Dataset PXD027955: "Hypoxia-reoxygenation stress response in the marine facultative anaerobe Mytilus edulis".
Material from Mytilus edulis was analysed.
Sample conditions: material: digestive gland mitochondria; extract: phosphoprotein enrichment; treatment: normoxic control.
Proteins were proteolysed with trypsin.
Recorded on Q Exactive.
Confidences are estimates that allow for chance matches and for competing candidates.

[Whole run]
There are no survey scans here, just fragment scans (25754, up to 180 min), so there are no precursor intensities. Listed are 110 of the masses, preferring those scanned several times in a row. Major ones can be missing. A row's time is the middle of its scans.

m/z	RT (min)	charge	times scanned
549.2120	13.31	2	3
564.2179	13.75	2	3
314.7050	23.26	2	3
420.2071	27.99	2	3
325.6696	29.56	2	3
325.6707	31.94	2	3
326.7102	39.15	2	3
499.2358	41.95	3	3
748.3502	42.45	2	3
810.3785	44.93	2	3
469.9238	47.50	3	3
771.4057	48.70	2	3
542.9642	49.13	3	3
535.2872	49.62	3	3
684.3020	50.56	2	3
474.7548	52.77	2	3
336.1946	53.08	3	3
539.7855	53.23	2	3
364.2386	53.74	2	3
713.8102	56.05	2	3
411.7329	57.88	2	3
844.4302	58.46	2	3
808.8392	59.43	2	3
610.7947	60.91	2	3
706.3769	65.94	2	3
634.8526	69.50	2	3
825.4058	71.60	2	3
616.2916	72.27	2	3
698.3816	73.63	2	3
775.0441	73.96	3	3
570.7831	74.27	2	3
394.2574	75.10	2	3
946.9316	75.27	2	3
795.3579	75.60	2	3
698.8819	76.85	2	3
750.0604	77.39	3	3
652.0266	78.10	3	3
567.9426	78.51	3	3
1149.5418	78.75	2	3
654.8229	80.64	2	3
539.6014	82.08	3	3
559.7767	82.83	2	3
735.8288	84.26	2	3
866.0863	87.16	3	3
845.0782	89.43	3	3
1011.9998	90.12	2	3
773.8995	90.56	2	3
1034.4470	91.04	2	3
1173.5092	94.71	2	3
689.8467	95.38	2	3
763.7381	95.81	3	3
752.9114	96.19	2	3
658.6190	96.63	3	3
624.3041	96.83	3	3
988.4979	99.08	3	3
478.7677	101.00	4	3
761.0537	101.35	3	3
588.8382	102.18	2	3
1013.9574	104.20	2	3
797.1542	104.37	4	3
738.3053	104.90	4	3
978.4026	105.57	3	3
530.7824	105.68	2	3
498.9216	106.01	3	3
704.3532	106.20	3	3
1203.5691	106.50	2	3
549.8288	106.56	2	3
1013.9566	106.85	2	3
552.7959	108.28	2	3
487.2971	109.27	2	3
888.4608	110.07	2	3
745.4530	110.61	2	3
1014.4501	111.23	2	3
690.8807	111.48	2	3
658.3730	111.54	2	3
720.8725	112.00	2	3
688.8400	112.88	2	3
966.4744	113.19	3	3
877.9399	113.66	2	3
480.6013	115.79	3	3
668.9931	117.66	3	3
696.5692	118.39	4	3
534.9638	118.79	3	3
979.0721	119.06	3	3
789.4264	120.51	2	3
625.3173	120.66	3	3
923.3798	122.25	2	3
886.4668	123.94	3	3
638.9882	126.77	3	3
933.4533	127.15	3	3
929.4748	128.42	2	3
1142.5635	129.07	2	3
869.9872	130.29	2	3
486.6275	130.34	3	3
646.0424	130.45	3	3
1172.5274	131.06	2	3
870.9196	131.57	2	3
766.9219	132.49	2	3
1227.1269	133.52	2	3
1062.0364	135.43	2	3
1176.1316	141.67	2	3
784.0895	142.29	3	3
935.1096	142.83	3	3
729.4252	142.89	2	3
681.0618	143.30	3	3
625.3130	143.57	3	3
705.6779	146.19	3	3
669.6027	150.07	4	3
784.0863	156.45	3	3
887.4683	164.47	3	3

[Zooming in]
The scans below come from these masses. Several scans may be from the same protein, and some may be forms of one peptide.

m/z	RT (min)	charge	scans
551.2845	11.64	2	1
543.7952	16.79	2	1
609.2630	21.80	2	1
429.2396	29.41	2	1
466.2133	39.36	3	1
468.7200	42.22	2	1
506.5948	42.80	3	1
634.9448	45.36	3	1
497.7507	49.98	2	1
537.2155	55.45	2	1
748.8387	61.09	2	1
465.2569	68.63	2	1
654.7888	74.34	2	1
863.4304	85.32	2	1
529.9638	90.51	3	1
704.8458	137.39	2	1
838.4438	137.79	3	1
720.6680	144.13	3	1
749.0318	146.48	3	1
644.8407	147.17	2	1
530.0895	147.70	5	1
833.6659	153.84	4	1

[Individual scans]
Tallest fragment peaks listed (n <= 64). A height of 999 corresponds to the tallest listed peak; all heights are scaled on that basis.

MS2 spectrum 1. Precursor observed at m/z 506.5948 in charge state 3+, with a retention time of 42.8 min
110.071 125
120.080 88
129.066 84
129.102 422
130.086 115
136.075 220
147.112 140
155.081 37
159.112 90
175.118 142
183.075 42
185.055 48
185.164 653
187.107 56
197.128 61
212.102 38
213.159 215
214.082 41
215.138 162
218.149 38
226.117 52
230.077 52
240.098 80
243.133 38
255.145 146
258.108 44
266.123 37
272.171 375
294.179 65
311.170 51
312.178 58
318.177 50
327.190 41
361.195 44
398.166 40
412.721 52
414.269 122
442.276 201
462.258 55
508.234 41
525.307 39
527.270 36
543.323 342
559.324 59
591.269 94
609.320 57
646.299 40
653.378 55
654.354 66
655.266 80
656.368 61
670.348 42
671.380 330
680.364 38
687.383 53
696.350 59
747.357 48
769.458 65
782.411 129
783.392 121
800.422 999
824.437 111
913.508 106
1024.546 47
Ions assigned:
147.112  y1 +K
318.177  y3 +GN
559.324  y5 +LQ
687.383  y6 +Q
824.437  y7 +H
412.721  y7 2+
1024.546  y9 +SL
187.107  b2 +VS
129.102  y1-H2O
130.086  y1-NH3
670.348  y6-NH3
159.112  a2
110.071  Imm-H
136.075  Imm-Y
Candidate peptides:
#1 VSSGYSLHQLQGNK - very strong, 99%
From: ASAP (MEDL_65475, A0A8S3VB41)
Looks chimeric with: VIEQTGIPR (2+), giving y1 175.118, b2 213.159, y2 272.171, y4 442.276, y5 543.323, y6 671.380, y7 800.422, y8 913.508

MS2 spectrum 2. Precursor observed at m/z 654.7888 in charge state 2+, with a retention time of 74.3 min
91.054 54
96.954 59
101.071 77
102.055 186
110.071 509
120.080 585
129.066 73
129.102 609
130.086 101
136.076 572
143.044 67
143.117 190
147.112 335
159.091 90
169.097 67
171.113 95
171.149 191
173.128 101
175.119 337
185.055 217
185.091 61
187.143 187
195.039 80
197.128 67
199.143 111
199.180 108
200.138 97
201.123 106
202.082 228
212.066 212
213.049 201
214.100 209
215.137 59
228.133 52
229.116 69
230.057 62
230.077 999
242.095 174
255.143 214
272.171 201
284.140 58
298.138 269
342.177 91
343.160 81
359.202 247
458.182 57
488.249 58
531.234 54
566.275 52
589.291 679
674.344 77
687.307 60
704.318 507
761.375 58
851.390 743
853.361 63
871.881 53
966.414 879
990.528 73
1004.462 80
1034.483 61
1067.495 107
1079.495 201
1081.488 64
Ions assigned:
175.119  y1 +R
272.171  y2 +P
359.202  y3 +S
488.249  y4 +E
589.291  y5 +T
704.318  y6 +D
851.390  y7 +F
966.414  y8 +D
1079.495  y9 +L
230.077  b2 +DN
343.160  b3 +L
458.182  b4 +D
255.143  y2-NH3
342.177  y3-NH3
212.066  b2-H2O
213.049  b2-NH3
202.082  a2
185.091  int. SP
200.138  int. NL-CO
201.123  int. LD-CO
228.133  int. NL
229.116  int. LD
102.055  Imm-E
120.080  Imm-F
Candidate peptides:
#1 DNLDFDTESPR - very strong, 99%
From: NRCAM (MEDL_64353, A0A8S3VCR4)

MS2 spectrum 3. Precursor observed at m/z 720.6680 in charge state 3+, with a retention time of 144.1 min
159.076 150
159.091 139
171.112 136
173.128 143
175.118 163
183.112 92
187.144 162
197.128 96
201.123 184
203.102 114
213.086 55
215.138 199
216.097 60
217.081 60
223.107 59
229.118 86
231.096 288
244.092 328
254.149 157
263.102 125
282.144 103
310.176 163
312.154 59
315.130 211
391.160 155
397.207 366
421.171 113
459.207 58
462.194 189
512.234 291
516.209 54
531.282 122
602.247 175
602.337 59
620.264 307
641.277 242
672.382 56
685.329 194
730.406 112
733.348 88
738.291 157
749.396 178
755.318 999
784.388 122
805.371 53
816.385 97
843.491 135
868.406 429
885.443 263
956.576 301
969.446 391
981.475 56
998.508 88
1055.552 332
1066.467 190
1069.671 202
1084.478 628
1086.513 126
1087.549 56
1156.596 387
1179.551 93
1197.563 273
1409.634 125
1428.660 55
Ions assigned:
310.176  y2 +YK
397.207  y3 +S
512.234  y4 +D
641.277  y5 +E
755.318  y6 +N
868.406  y7 +L
969.446  y8 +T
1084.478  y9 +D
1197.563  y10 +L
159.076  b2 +SA
421.171  b4 +FD
620.264  b6 +QA
733.348  b7 +I
738.291  y6-NH3
1066.467  y9-H2O
1179.551  y10-H2O
1409.634  y12-H2O
816.385  b8-H2O
187.144  int. IT-CO
197.128  int. IT-H2O
201.123  int. LD-CO
203.102  int. TE-CO
213.086  int. TE-H2O
215.138  int. IT
216.097  int. DQ-CO
217.081  int. DT
229.118  int. LD
231.096  int. TE
244.092  int. DQ
263.102  int. FD
315.130  int. DQA
391.160  int. FDQ
459.207  int. TELD
462.194  int. AFDQ
Candidate peptides:
#1 SAFDQAITELDTLNEDSYK - very strong, 99%
From: YWHAB_Q_Z (MEDL_691, A0A8S3PR18)
Looks chimeric with: VALTGLTVAEYFR (2+), giving b2 171.112, y1 175.118, y5 685.329, y7 885.443, y9 1055.552, y10 1156.596

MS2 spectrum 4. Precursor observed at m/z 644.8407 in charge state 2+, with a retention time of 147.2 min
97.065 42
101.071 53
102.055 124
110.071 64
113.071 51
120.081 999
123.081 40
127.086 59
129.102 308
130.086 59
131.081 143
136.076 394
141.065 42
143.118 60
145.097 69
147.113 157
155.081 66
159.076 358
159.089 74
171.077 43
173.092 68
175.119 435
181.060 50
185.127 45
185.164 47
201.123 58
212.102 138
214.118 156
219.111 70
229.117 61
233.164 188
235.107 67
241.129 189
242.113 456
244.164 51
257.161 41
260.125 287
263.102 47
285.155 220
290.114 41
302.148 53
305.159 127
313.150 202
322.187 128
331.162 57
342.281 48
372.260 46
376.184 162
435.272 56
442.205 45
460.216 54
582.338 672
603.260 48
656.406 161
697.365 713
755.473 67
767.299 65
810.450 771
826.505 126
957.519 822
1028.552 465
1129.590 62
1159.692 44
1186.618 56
Ions assigned:
175.119  y1 +R
322.187  y2 +F
435.272  y3 +L
582.338  y4 +F
697.365  y5 +D
810.450  y6 +L
957.519  y7 +F
1028.552  y8 +A
1129.590  y9 +T
1186.618  y10 +G
159.076  b2 +TG
260.125  b3 +T
331.162  b4 +A
305.159  y2-NH3
141.065  b2-H2O
242.113  b3-H2O
313.150  b4-H2O
460.216  b5-H2O
131.081  a2
145.097  int. TA-CO
155.081  int. TA-H2O
173.092  int. TA
201.123  int. LD-CO
219.111  int. AF
229.117  int. LD
235.107  int. DF-CO
263.102  int. DF
376.184  int. FLD
120.081  Imm-F
Candidate peptides:
#1 TGTAFLDFLFR with an M+1 precursor - very strong, 99%
From: Tyrosine-protein phosphatase non-receptor type 9 (MEDL_13964, A0A8S3QRH1)

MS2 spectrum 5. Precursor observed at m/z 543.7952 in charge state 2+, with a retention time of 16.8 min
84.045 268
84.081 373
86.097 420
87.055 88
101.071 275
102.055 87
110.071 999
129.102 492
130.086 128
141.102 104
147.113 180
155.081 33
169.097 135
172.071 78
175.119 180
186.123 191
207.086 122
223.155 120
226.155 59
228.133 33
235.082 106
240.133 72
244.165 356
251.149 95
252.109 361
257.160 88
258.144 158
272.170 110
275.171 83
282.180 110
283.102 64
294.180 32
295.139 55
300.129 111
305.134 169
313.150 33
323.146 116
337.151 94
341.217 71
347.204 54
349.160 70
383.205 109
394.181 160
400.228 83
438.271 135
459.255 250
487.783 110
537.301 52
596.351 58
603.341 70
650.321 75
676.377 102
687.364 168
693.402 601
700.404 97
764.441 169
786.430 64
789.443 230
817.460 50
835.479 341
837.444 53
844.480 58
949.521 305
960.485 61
Ions assigned:
175.119  y1 +R
400.228  y3 +PQ
596.351  y5 +PV
693.402  y6 +P
347.204  y6 2+
764.441  y7 +A
835.479  y8 +A
949.521  y9 +N
252.109  b2 +HN
323.146  b3 +A
394.181  b4 +A
383.205  y3-NH3
676.377  y6-NH3
235.082  b2-NH3
305.134  b3-H2O
141.102  int. AP-CO
169.097  int. AP
240.133  int. AAP
294.180  int. PPV
84.045  Imm-Q-NH3
87.055  Imm-N
101.071  Imm-Q
110.071  Imm-H
Candidate peptides:
#1 HNAAPPVPQR - very strong, 99%
From: Insulin-like peptide receptor,Discoidin domain-containing receptor 2 (MEDL_51160, A0A8S3TYT1)

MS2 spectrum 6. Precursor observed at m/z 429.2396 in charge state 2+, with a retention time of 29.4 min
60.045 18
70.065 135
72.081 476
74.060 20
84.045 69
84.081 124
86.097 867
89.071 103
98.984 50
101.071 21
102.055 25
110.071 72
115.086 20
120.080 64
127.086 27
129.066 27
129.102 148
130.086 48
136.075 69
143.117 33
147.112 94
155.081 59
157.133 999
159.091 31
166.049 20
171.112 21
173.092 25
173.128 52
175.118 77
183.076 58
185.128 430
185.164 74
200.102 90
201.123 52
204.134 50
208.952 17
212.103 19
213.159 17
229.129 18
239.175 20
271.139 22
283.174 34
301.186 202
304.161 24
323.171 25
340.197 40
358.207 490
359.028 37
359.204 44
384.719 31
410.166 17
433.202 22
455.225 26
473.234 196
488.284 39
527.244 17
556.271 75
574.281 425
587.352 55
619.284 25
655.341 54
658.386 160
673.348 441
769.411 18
Ions assigned:
147.112  y1 +K
204.134  y2 +G
301.186  y3 +P
358.207  y4 +G
473.234  y5 +D
574.281  y6 +T
673.348  y7 +V
185.128  b2 +AL
129.102  y1-H2O
130.086  y1-NH3
283.174  y3-H2O
340.197  y4-H2O
455.225  y5-H2O
556.271  y6-H2O
655.341  y7-H2O
769.411  y8-NH3
384.719  y8-H2O 2+
157.133  a2
127.086  int. GP-CO
155.081  int. GP
173.128  int. VT-CO
185.164  int. LV-CO
201.123  int. VT
212.103  int. GPG
213.159  int. LV
70.065  Imm-P
72.081  Imm-V
74.060  Imm-T
84.081  Imm-K-NH3
86.097  Imm-L/I
Candidate peptides:
#1 ALVTDGPGK - very strong, 99%
From: NRCAM (MEDL_64353, A0A8S3VCR4)

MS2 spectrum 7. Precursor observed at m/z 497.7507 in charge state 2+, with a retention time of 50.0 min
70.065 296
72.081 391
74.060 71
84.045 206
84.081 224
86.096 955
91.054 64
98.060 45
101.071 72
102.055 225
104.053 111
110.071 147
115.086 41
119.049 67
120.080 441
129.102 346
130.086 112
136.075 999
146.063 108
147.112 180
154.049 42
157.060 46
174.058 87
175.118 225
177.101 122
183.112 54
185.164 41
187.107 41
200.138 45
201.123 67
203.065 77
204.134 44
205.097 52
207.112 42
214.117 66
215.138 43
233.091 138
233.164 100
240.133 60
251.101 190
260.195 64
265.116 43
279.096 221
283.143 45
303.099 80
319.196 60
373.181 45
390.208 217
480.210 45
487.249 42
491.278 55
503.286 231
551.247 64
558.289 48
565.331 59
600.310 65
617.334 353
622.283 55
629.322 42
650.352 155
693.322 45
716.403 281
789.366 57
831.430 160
Ions assigned:
175.118  y1 +R
390.208  y3 +SQ
503.286  y4 +I
617.334  y5 +N
716.403  y6 +V
831.430  y7 +D
279.096  b2 +YD
373.181  y3-NH3
600.310  y5-NH3
251.101  a2
183.112  int. IS-H2O
201.123  int. IS
214.117  int. VN
72.081  Imm-V
84.045  Imm-Q-NH3
86.096  Imm-L/I
101.071  Imm-Q
136.075  Imm-Y
Candidate peptides:
#1 YDVNISQR - very strong, 99%
From: SEC23-interacting protein,Phospholipase DDHD2 (MEDL_67739, A0A8S3VJI1)

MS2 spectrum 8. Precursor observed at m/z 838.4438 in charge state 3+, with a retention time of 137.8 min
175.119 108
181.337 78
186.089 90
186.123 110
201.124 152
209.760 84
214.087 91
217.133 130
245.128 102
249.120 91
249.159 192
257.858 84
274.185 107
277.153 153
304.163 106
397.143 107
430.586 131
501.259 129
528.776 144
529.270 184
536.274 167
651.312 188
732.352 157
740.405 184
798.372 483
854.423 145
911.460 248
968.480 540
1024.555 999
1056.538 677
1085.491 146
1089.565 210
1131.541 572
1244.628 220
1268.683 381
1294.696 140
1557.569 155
Ions assigned:
536.274  y4
651.312  y5 +D
798.372  y6 +F
911.460  y7 +I
968.480  y8 +G
1131.541  y9 +Y
1244.628  y10 +I
277.153  b2 +LY
740.405  b6
1024.555  b9 +VAN
1268.683  b11 +PF
249.159  a2
186.089  int. AN
217.133  int. PF-CO
245.128  int. PF
Candidate peptides:
#1 LYLVNHVANPFIYGIFDNQFK with an M+1 precursor - strong, 90%

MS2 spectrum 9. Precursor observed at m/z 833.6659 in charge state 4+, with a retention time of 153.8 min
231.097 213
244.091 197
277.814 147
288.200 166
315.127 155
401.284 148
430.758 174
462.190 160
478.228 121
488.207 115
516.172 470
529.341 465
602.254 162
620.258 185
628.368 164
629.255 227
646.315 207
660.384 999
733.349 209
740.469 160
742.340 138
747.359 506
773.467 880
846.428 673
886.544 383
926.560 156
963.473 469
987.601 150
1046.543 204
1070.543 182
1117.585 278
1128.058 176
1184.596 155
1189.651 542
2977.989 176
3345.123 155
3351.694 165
Ions assigned:
288.200  y2 +LR
401.284  y3 +L
529.341  y4 +Q
660.384  y5 +M
773.467  y6 +I
886.544  y7 +L
987.601  y8 +T
1189.651  y10 +DS
963.473  y16 2+
1070.543  y18 2+ +TL
1128.058  y19 2+ +D
1184.596  y20 2+ +L
620.258  b6
733.349  b7 +I
602.254  b6-H2O
231.097  int. TE
244.091  int. DQ
315.127  int. DQA
Candidate peptides:
#1 SAFDQAITELDTLNEDSYKDSTLIMQLLR with an M+1 precursor - very strong, 99%
From: YWHAB_Q_Z (MEDL_691, A0A8S3PR18)

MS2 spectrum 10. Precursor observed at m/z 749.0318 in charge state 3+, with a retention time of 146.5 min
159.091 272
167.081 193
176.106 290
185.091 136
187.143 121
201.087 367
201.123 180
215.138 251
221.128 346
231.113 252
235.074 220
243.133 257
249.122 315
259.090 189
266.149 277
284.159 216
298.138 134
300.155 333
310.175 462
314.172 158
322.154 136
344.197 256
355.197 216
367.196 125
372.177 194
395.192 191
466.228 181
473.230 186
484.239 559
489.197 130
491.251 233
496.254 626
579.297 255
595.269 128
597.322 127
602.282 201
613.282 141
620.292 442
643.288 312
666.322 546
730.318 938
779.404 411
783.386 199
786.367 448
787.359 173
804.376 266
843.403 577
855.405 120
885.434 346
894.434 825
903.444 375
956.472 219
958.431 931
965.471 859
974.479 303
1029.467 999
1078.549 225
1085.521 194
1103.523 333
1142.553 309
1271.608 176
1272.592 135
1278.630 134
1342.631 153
Ions assigned: -
Candidate peptides: unidentified

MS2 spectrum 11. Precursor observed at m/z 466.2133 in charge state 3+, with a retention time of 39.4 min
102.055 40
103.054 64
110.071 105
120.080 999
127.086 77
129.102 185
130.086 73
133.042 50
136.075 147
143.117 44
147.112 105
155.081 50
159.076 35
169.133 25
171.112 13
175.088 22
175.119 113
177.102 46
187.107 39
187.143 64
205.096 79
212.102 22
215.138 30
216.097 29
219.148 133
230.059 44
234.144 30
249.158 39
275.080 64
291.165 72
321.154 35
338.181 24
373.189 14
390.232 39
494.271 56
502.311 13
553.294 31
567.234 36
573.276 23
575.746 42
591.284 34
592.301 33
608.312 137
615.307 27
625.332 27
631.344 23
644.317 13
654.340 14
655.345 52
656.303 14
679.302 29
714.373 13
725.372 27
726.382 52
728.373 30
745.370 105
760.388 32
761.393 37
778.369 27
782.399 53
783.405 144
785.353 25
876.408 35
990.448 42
Ions assigned:
175.119  y1 +R
338.181  y2 +Y
494.271  y4 +GV
608.312  y5 +N
745.370  y6 +H
373.189  y6 2+
876.408  y7 +M
990.448  y8 +N
575.746  y9 2+ +C(+57.02)
321.154  y2-NH3
591.284  y5-NH3
567.234  y9-NH3 2+
219.148  a2
275.080  int. C(+57.02)N
110.071  Imm-H
120.080  Imm-F
133.042  Imm-C(cam)
136.075  Imm-Y
Candidate peptides:
#1 FVC(+57.02)NMHNGVYR - very strong, 99%
From: NRCAM (MEDL_64353, A0A8S3VCR4)

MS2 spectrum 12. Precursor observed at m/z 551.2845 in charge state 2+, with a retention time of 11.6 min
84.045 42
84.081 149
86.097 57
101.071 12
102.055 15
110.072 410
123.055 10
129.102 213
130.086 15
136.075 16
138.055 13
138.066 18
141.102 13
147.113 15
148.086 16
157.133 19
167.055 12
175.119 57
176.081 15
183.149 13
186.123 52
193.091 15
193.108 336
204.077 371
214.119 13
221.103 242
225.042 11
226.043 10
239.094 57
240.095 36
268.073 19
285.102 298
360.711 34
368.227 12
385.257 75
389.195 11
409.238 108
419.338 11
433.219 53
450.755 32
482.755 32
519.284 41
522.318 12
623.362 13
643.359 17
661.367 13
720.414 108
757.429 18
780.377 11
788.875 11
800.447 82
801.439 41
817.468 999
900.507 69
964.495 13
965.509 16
Ions assigned:
175.119  y1 +R
385.257  y3 +PI
522.318  y4 +H
623.362  y5 +T
720.414  y6 +P
360.711  y6 2+
817.468  y7 +P
409.238  y7 2+
964.495  y8 +M(+15.99)
482.755  y8 2+
285.102  b2 +HM(+15.99)
368.227  y3-NH3
800.447  y7-NH3
900.507  y8-CH4SO
450.755  y8-CH4SO 2+
221.103  b2-CH4SO
519.284  prec-CH4SO 2+
433.219  int. PPTH
643.359  int. PPTHPI
86.097  Imm-L/I
110.072  Imm-H
Candidate peptides:
#1 HM(+15.99)PPTHPIR - very strong, 99%
From: YWHAB_Q_Z (MEDL_691, A0A8S3PR18)

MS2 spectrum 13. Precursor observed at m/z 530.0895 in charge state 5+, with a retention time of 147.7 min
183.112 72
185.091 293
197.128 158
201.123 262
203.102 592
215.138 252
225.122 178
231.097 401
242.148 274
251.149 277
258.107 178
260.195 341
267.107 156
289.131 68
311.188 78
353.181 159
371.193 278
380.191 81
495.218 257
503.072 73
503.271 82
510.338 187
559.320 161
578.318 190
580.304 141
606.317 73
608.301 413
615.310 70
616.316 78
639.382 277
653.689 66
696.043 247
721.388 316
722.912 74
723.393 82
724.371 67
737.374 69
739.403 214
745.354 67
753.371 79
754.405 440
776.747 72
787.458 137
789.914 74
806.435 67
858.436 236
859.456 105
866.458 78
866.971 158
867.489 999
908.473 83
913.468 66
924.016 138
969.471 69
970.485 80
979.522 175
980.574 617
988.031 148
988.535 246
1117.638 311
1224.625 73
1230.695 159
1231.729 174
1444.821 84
Ions assigned:
260.195  y2 +LK
510.338  y4 +HL
639.382  y5 +E
754.405  y6 +D
867.489  y7 +L
980.574  y8 +L
1117.638  y9 +H
559.320  y9 2+
1444.821  y12 +DVL
722.912  y12 2+
866.971  y14 2+ +C(+57.02)K
578.318  y14 3+
988.031  y16 2+ +EI
739.403  y18 3+ +LQ
201.123  b2 +VT
311.188  y5-H2O 2+
737.374  y6-NH3
979.522  y16-NH3 2+
183.112  b2-H2O
353.181  int. ELQ-H2O
371.193  int. ELQ
380.191  int. EHL
495.218  int. LDEH
988.535  y16 2+ M+1
Candidate peptides:
#1 VTTELQEIC(+57.02)KDVLHLLDEHLLK - very strong, 99%
From: YWHAB_Q_Z (MEDL_691, A0A8S3PR18)

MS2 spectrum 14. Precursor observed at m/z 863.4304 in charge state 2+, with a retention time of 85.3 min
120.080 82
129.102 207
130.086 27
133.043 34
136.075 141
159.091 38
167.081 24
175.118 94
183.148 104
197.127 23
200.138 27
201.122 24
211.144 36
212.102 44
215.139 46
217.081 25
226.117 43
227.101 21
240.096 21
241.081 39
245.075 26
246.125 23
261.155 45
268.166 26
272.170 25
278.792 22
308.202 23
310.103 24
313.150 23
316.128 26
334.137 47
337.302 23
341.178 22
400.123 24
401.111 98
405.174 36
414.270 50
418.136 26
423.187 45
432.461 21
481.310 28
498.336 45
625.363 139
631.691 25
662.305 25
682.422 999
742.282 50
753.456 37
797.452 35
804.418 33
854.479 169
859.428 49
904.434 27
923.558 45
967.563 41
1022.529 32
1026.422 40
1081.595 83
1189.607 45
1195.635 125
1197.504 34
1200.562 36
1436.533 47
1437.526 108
Ions assigned:
175.118  y1 +R
498.336  y4 +PLI
682.422  y6 +PS
797.452  y7 +D
854.479  y8 +G
967.563  y9 +I
1081.595  y10 +N
1195.635  y11 +N
418.136  b3 +QEC(+57.02)
481.310  y4-NH3
240.096  b2-H2O
241.081  b2-NH3
400.123  b3-H2O
401.111  b3-NH3
742.282  b6-NH3
1026.422  b9-H2O
183.148  int. PL-CO
211.144  int. PL
133.043  Imm-C(cam)
Candidate peptides:
#1 QEC(+57.02)LNNIGDPSPLIR - very strong, 99%
From: TNPO1 (MEDL_51348, A0A8S3U905)

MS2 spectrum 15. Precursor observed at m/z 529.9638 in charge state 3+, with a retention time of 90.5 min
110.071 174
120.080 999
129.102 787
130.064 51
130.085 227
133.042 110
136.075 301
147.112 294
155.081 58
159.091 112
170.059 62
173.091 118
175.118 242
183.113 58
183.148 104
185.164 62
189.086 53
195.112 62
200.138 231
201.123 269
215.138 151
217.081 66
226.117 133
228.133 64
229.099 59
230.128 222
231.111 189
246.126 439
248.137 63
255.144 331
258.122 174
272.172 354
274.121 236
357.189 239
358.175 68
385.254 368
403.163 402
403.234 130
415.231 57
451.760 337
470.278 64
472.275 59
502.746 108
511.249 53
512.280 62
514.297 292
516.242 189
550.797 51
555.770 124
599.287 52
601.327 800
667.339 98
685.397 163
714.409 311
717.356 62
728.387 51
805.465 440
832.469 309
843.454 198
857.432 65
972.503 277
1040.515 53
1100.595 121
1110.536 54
Ions assigned:
175.118  y1 +R
272.172  y2 +P
385.254  y3 +L
514.297  y4 +E
601.327  y5 +S
714.409  y6 +L
843.454  y7 +E
972.503  y8 +E
1100.595  y9 +K
550.797  y9 2+
255.144  y2-NH3
258.122  b2-H2O
357.189  b3-H2O
358.175  b3-NH3
470.278  b4-H2O
728.387  b6-NH3
857.432  b7-NH3
248.137  a2
183.113  int. LS-H2O
189.086  int. SE-CO
201.123  int. LS
217.081  int. SE
120.080  Imm-F
Candidate peptides:
#1 QFVLKEELSELPR - very strong, 99%
From: Fatty acyl-CoA reductase (MEDL_13504, A0A8S3QUM1)

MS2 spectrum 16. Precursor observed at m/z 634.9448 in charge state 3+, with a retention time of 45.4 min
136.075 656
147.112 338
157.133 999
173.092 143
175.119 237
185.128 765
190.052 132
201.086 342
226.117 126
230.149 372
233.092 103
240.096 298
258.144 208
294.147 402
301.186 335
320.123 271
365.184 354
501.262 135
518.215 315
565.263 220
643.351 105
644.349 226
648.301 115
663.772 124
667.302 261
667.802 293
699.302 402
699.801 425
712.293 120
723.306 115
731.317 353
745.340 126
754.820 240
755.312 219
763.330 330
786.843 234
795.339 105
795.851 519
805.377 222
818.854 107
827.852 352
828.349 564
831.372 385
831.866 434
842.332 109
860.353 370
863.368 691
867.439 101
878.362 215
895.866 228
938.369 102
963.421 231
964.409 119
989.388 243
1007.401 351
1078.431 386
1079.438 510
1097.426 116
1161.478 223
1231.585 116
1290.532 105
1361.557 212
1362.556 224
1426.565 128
Ions assigned:
147.112  y1 +K
294.147  y2 +M(+15.99)
365.184  y3 +A
565.263  y5 +AE
712.293  y6 +M(+15.99)
185.128  b2 +LA
230.149  y2-CH4SO
301.186  y3-CH4SO
501.262  y5-CH4SO
648.301  y6-CH4SO
763.330  y7-CH4SO
157.133  a2
136.075  Imm-Y
Candidate peptides:
#1 LAEQAERYDDM(+15.99)AEAM(+15.99)K - very strong, 99%
From: YWHAB_Q_Z (MEDL_691, A0A8S3PR18)

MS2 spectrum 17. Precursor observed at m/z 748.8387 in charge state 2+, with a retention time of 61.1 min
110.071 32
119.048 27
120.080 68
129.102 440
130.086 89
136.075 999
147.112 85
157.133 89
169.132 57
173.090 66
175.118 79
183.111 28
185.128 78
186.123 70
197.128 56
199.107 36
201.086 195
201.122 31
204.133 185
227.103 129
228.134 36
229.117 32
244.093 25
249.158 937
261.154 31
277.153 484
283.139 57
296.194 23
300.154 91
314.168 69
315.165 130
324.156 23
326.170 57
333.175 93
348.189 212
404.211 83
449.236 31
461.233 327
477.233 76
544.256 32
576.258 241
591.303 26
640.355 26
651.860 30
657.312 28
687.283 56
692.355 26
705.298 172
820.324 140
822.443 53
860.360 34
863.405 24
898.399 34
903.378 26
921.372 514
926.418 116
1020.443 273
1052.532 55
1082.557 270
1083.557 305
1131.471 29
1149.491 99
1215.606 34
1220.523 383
Ions assigned:
147.112  y1 +K
204.133  y2 +G
333.175  y3 +E
404.211  y4 +A
461.233  y5 +G
576.258  y6 +D
705.298  y7 +E
820.324  y8 +D
921.372  y9 +T
1020.443  y10 +V
1149.491  y11 +E
1220.523  y12 +A
277.153  b2 +YL
348.189  b3 +A
477.233  b4 +E
129.102  y1-H2O
130.086  y1-NH3
186.123  y2-H2O
315.165  y3-H2O
687.283  y7-H2O
1131.471  y11-H2O
249.158  a2
449.236  a4
157.133  int. LA-CO
173.090  int. AE-CO
183.111  int. VT-H2O
185.128  int. LA
201.086  int. AE
201.122  int. VT
229.117  int. EV
244.093  int. DGA
300.154  int. AEV
314.168  int. LAE
136.075  Imm-Y
Candidate peptides:
#1 YLAEVTDEDGAEGK - very strong, 99%
From: YWHAB_Q_Z (MEDL_691, A0A8S3PR18)

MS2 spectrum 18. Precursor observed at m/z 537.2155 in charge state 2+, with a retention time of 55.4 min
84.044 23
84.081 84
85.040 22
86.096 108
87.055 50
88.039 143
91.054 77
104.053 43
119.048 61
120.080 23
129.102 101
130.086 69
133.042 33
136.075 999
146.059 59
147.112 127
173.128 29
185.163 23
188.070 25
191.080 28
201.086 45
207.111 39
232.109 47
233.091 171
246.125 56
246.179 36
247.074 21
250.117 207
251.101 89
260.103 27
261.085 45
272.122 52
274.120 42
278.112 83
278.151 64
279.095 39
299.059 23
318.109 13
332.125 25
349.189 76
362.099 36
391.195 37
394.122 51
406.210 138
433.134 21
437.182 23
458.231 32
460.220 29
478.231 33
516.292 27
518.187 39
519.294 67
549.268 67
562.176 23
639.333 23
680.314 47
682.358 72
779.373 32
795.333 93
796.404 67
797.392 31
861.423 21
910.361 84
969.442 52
Ions assigned:
147.112  y1 +K
278.151  y2 +M
349.189  y3 +A
478.231  y4 +E
549.268  y5 +A
680.314  y6 +M
795.333  y7 +D
910.361  y8 +D
279.095  b2 +YD
394.122  b3 +D
129.102  y1-H2O
130.086  y1-NH3
460.220  y4-H2O
261.085  b2-H2O
251.101  a2
201.086  int. AE
247.074  int. DM
272.122  int. AEA
318.109  int. DMA
332.125  int. MAE
362.099  int. DDM
433.134  int. DDMA
84.044  Imm-E-H2O
84.081  Imm-K-NH3
88.039  Imm-D
104.053  Imm-M
136.075  Imm-Y
Candidate peptides:
#1 YDDMAEAMK - very strong, 99%
From: YWHAB_Q_Z (MEDL_691, A0A8S3PR18)

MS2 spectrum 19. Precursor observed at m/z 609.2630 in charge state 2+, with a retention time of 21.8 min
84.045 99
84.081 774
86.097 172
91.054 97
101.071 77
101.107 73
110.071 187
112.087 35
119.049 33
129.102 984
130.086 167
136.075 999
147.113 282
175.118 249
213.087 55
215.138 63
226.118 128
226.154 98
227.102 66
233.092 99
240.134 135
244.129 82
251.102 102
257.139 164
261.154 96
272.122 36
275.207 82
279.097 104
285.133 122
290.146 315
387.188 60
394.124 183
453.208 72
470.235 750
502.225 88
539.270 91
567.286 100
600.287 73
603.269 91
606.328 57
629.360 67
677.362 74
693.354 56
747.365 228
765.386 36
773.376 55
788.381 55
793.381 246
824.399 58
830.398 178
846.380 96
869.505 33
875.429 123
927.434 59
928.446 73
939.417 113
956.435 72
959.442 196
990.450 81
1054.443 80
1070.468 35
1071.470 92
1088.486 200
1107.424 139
Relative to scan 18, this peptide measures about 144.10 Da heavier. Shared peaks include that scan's b2, b3 and y1. Moved by the same mass: that scan's y6 to 824.399 (y7 here), y7 to 939.417 (y8 here), y8 to 1054.443 (y9 here).
Ions assigned:
147.113  y1 +K
275.207  y2 +K
606.328  y5 +EAM
677.362  y6 +A
824.399  y7 +M(+15.99)
939.417  y8 +D
1054.443  y9 +D
279.097  b2 +YD
394.124  b3 +D
129.102  y1-H2O
130.086  y1-NH3
875.429  y8-CH4SO
990.450  y9-CH4SO
251.102  a2
272.122  int. AEA
84.045  Imm-E-H2O
84.081  Imm-K-NH3
101.107  Imm-K
136.075  Imm-Y
Candidate peptides:
#1 YDDM(+15.99)AEAMKK - strong, 95%
From: YWHAB_Q_Z (MEDL_691, A0A8S3PR18)
Looks chimeric with: KEEGGLTPDDR (2+), giving y1 175.118, y2 290.146, b3 387.188, y4 502.225, y5 603.269, y7 773.376, y8 830.398, b9 927.434, y9 959.442, y10 1088.486

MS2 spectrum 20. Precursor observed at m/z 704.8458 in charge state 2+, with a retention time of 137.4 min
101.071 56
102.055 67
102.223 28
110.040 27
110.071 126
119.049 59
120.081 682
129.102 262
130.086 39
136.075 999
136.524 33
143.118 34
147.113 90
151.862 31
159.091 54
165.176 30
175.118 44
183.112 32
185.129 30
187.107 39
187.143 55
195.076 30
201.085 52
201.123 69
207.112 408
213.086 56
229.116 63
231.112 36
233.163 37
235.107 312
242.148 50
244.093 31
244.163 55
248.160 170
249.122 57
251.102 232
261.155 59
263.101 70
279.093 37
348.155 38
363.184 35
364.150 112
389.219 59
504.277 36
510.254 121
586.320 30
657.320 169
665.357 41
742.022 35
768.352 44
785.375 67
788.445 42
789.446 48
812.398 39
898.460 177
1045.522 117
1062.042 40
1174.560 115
Ions assigned:
147.113  y1 +K
248.160  y2 +T
363.184  y3 +D
510.254  y4 +F
657.320  y5 +F
785.375  y6 +Q
898.460  y7 +L
1045.522  y8 +F
1174.560  y9 +E
235.107  b2 +YA
364.150  b3 +E
129.102  y1-H2O
130.086  y1-NH3
768.352  y6-NH3
207.112  a2
201.085  int. AE
242.148  int. LQ
263.101  int. FD
348.155  int. AEF
389.219  int. FLQ
101.071  Imm-Q
102.055  Imm-E
120.081  Imm-F
136.075  Imm-Y
Candidate peptides:
#1 YAEFLQFFDTK - very strong, 99%
From: EF-hand domain-containing protein (MEDL_57602, A0A8S3UHL9)

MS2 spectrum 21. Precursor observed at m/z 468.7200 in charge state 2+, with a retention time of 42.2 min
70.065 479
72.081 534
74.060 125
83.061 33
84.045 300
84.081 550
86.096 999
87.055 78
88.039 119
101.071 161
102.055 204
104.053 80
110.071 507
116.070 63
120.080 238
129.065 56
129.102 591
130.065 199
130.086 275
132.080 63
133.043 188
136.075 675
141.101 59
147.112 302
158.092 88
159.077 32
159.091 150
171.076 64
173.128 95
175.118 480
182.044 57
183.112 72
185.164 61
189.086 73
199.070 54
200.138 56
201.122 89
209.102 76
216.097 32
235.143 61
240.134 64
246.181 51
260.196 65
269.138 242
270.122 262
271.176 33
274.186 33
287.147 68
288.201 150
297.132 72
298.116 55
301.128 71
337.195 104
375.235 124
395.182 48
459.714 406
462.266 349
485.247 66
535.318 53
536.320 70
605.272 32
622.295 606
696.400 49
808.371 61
Ions assigned:
175.118  y1 +R
288.201  y2 +L
375.235  y3 +S
462.266  y4 +S
622.295  y5 +C(+57.02)
808.371  y6 +W
158.092  y1-NH3
271.176  y2-NH3
605.272  y5-NH3
297.132  b2-H2O
298.116  b2-NH3
101.071  a1
287.147  a2
459.714  prec-H2O 2+
84.045  Imm-Q-NH3
86.096  Imm-L/I
133.043  Imm-C(cam)
159.091  Imm-W
Candidate peptides:
#1 QWC(+57.02)SSLR - very strong, 99%
From: TNPO1 (MEDL_51348, A0A8S3U905)

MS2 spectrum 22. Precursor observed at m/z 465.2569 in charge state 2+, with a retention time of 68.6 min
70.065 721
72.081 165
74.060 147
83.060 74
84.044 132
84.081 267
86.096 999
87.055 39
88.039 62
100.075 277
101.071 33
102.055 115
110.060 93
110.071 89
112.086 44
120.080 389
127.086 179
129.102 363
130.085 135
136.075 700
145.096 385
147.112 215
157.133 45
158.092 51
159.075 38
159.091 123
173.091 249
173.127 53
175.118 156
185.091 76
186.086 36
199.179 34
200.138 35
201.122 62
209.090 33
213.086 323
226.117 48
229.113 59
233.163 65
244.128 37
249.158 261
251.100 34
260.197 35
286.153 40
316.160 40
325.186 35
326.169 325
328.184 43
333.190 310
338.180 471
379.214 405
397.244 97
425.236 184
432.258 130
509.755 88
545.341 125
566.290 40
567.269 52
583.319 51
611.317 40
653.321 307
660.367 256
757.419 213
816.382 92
Ions assigned:
147.112  y1 +K
333.190  y2 +W
432.258  y3 +V
545.341  y4 +I
660.367  y5 +D
757.419  y6 +P
379.214  y6 2+
173.091  b2 +AT
129.102  y1-H2O
130.085  y1-NH3
316.160  y2-NH3
145.096  a2
185.091  int. PD-CO
213.086  int. PD
286.153  int. VW
326.169  int. PDI
328.184  int. DIV
425.236  int. PDIV
611.317  int. PDIVW
70.065  Imm-P
72.081  Imm-V
74.060  Imm-T
84.081  Imm-K-NH3
86.096  Imm-L/I
88.039  Imm-D
159.091  Imm-W
Candidate peptides:
#1 ATPDIVWK - very strong, 99%
From: NRCAM (MEDL_64353, A0A8S3VCR4)

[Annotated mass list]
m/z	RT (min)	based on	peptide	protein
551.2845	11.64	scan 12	HM(+15.99)PPTHPIR	YWHAB_Q_Z (A0A8S3PR18)
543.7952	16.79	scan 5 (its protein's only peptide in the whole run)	HNAAPPVPQR	Insulin-like peptide receptor,Discoidin domain-containing receptor 2 (A0A8S3TYT1) (rests on one peptide)
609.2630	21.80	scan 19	YDDM(+15.99)AEAMKK	YWHAB_Q_Z (A0A8S3PR18)
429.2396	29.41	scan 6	ALVTDGPGK	NRCAM (A0A8S3VCR4)
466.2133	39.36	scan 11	FVC(+57.02)NMHNGVYR	NRCAM (A0A8S3VCR4)
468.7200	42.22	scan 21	QWC(+57.02)SSLR	TNPO1 (A0A8S3U905)
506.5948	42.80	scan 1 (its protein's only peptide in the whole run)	VSSGYSLHQLQGNK	ASAP (A0A8S3VB41) (rests on one peptide)
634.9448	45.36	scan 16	LAEQAERYDDM(+15.99)AEAM(+15.99)K	YWHAB_Q_Z (A0A8S3PR18)
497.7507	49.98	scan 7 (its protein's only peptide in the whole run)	YDVNISQR	SEC23-interacting protein,Phospholipase DDHD2 (A0A8S3VJI1) (rests on one peptide)
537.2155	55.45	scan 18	YDDMAEAMK	YWHAB_Q_Z (A0A8S3PR18)
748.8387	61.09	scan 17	YLAEVTDEDGAEGK	YWHAB_Q_Z (A0A8S3PR18)
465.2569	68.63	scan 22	ATPDIVWK	NRCAM (A0A8S3VCR4)
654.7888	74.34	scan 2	DNLDFDTESPR	NRCAM (A0A8S3VCR4)
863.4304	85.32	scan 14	QEC(+57.02)LNNIGDPSPLIR	TNPO1 (A0A8S3U905)
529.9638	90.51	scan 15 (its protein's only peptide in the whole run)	QFVLKEELSELPR	Fatty acyl-CoA reductase (A0A8S3QUM1) (rests on one peptide)
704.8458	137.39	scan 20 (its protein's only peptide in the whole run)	YAEFLQFFDTK	EF-hand domain-containing protein (A0A8S3UHL9) (rests on one peptide)
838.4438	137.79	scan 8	LYLVNHVANPFIYGIFDNQFK with an M+1 precursor	-
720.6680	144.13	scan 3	SAFDQAITELDTLNEDSYK	YWHAB_Q_Z (A0A8S3PR18)
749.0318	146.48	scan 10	unknown	-
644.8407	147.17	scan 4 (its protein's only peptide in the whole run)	TGTAFLDFLFR with an M+1 precursor	Tyrosine-protein phosphatase non-receptor type 9 (A0A8S3QRH1) (rests on one peptide)
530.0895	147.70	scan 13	VTTELQEIC(+57.02)KDVLHLLDEHLLK	YWHAB_Q_Z (A0A8S3PR18)
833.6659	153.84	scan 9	SAFDQAITELDTLNEDSYKDSTLIMQLLR with an M+1 precursor	YWHAB_Q_Z (A0A8S3PR18)

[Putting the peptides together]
- Scans 2, 6, 11 and 22: 4 peptides of NRCAM (MEDL_64353, A0A8S3VCR4). These scans cover residues 147-157, 284-294, 343-350 and 501-509 of its 1271 residues.
- Scans 3, 9, 12, 13, 16, 17, 18 and 19: 8 peptides of YWHAB_Q_Z (MEDL_691, A0A8S3PR18). These scans cover residues 19-35, 93-114, 140-153, 174-182 and 209-237 of its 260 residues.
- Scans 14 and 21: 2 peptides of TNPO1 (MEDL_51348, A0A8S3U905). These scans cover residues 97-111 and 806-812 of its 916 residues.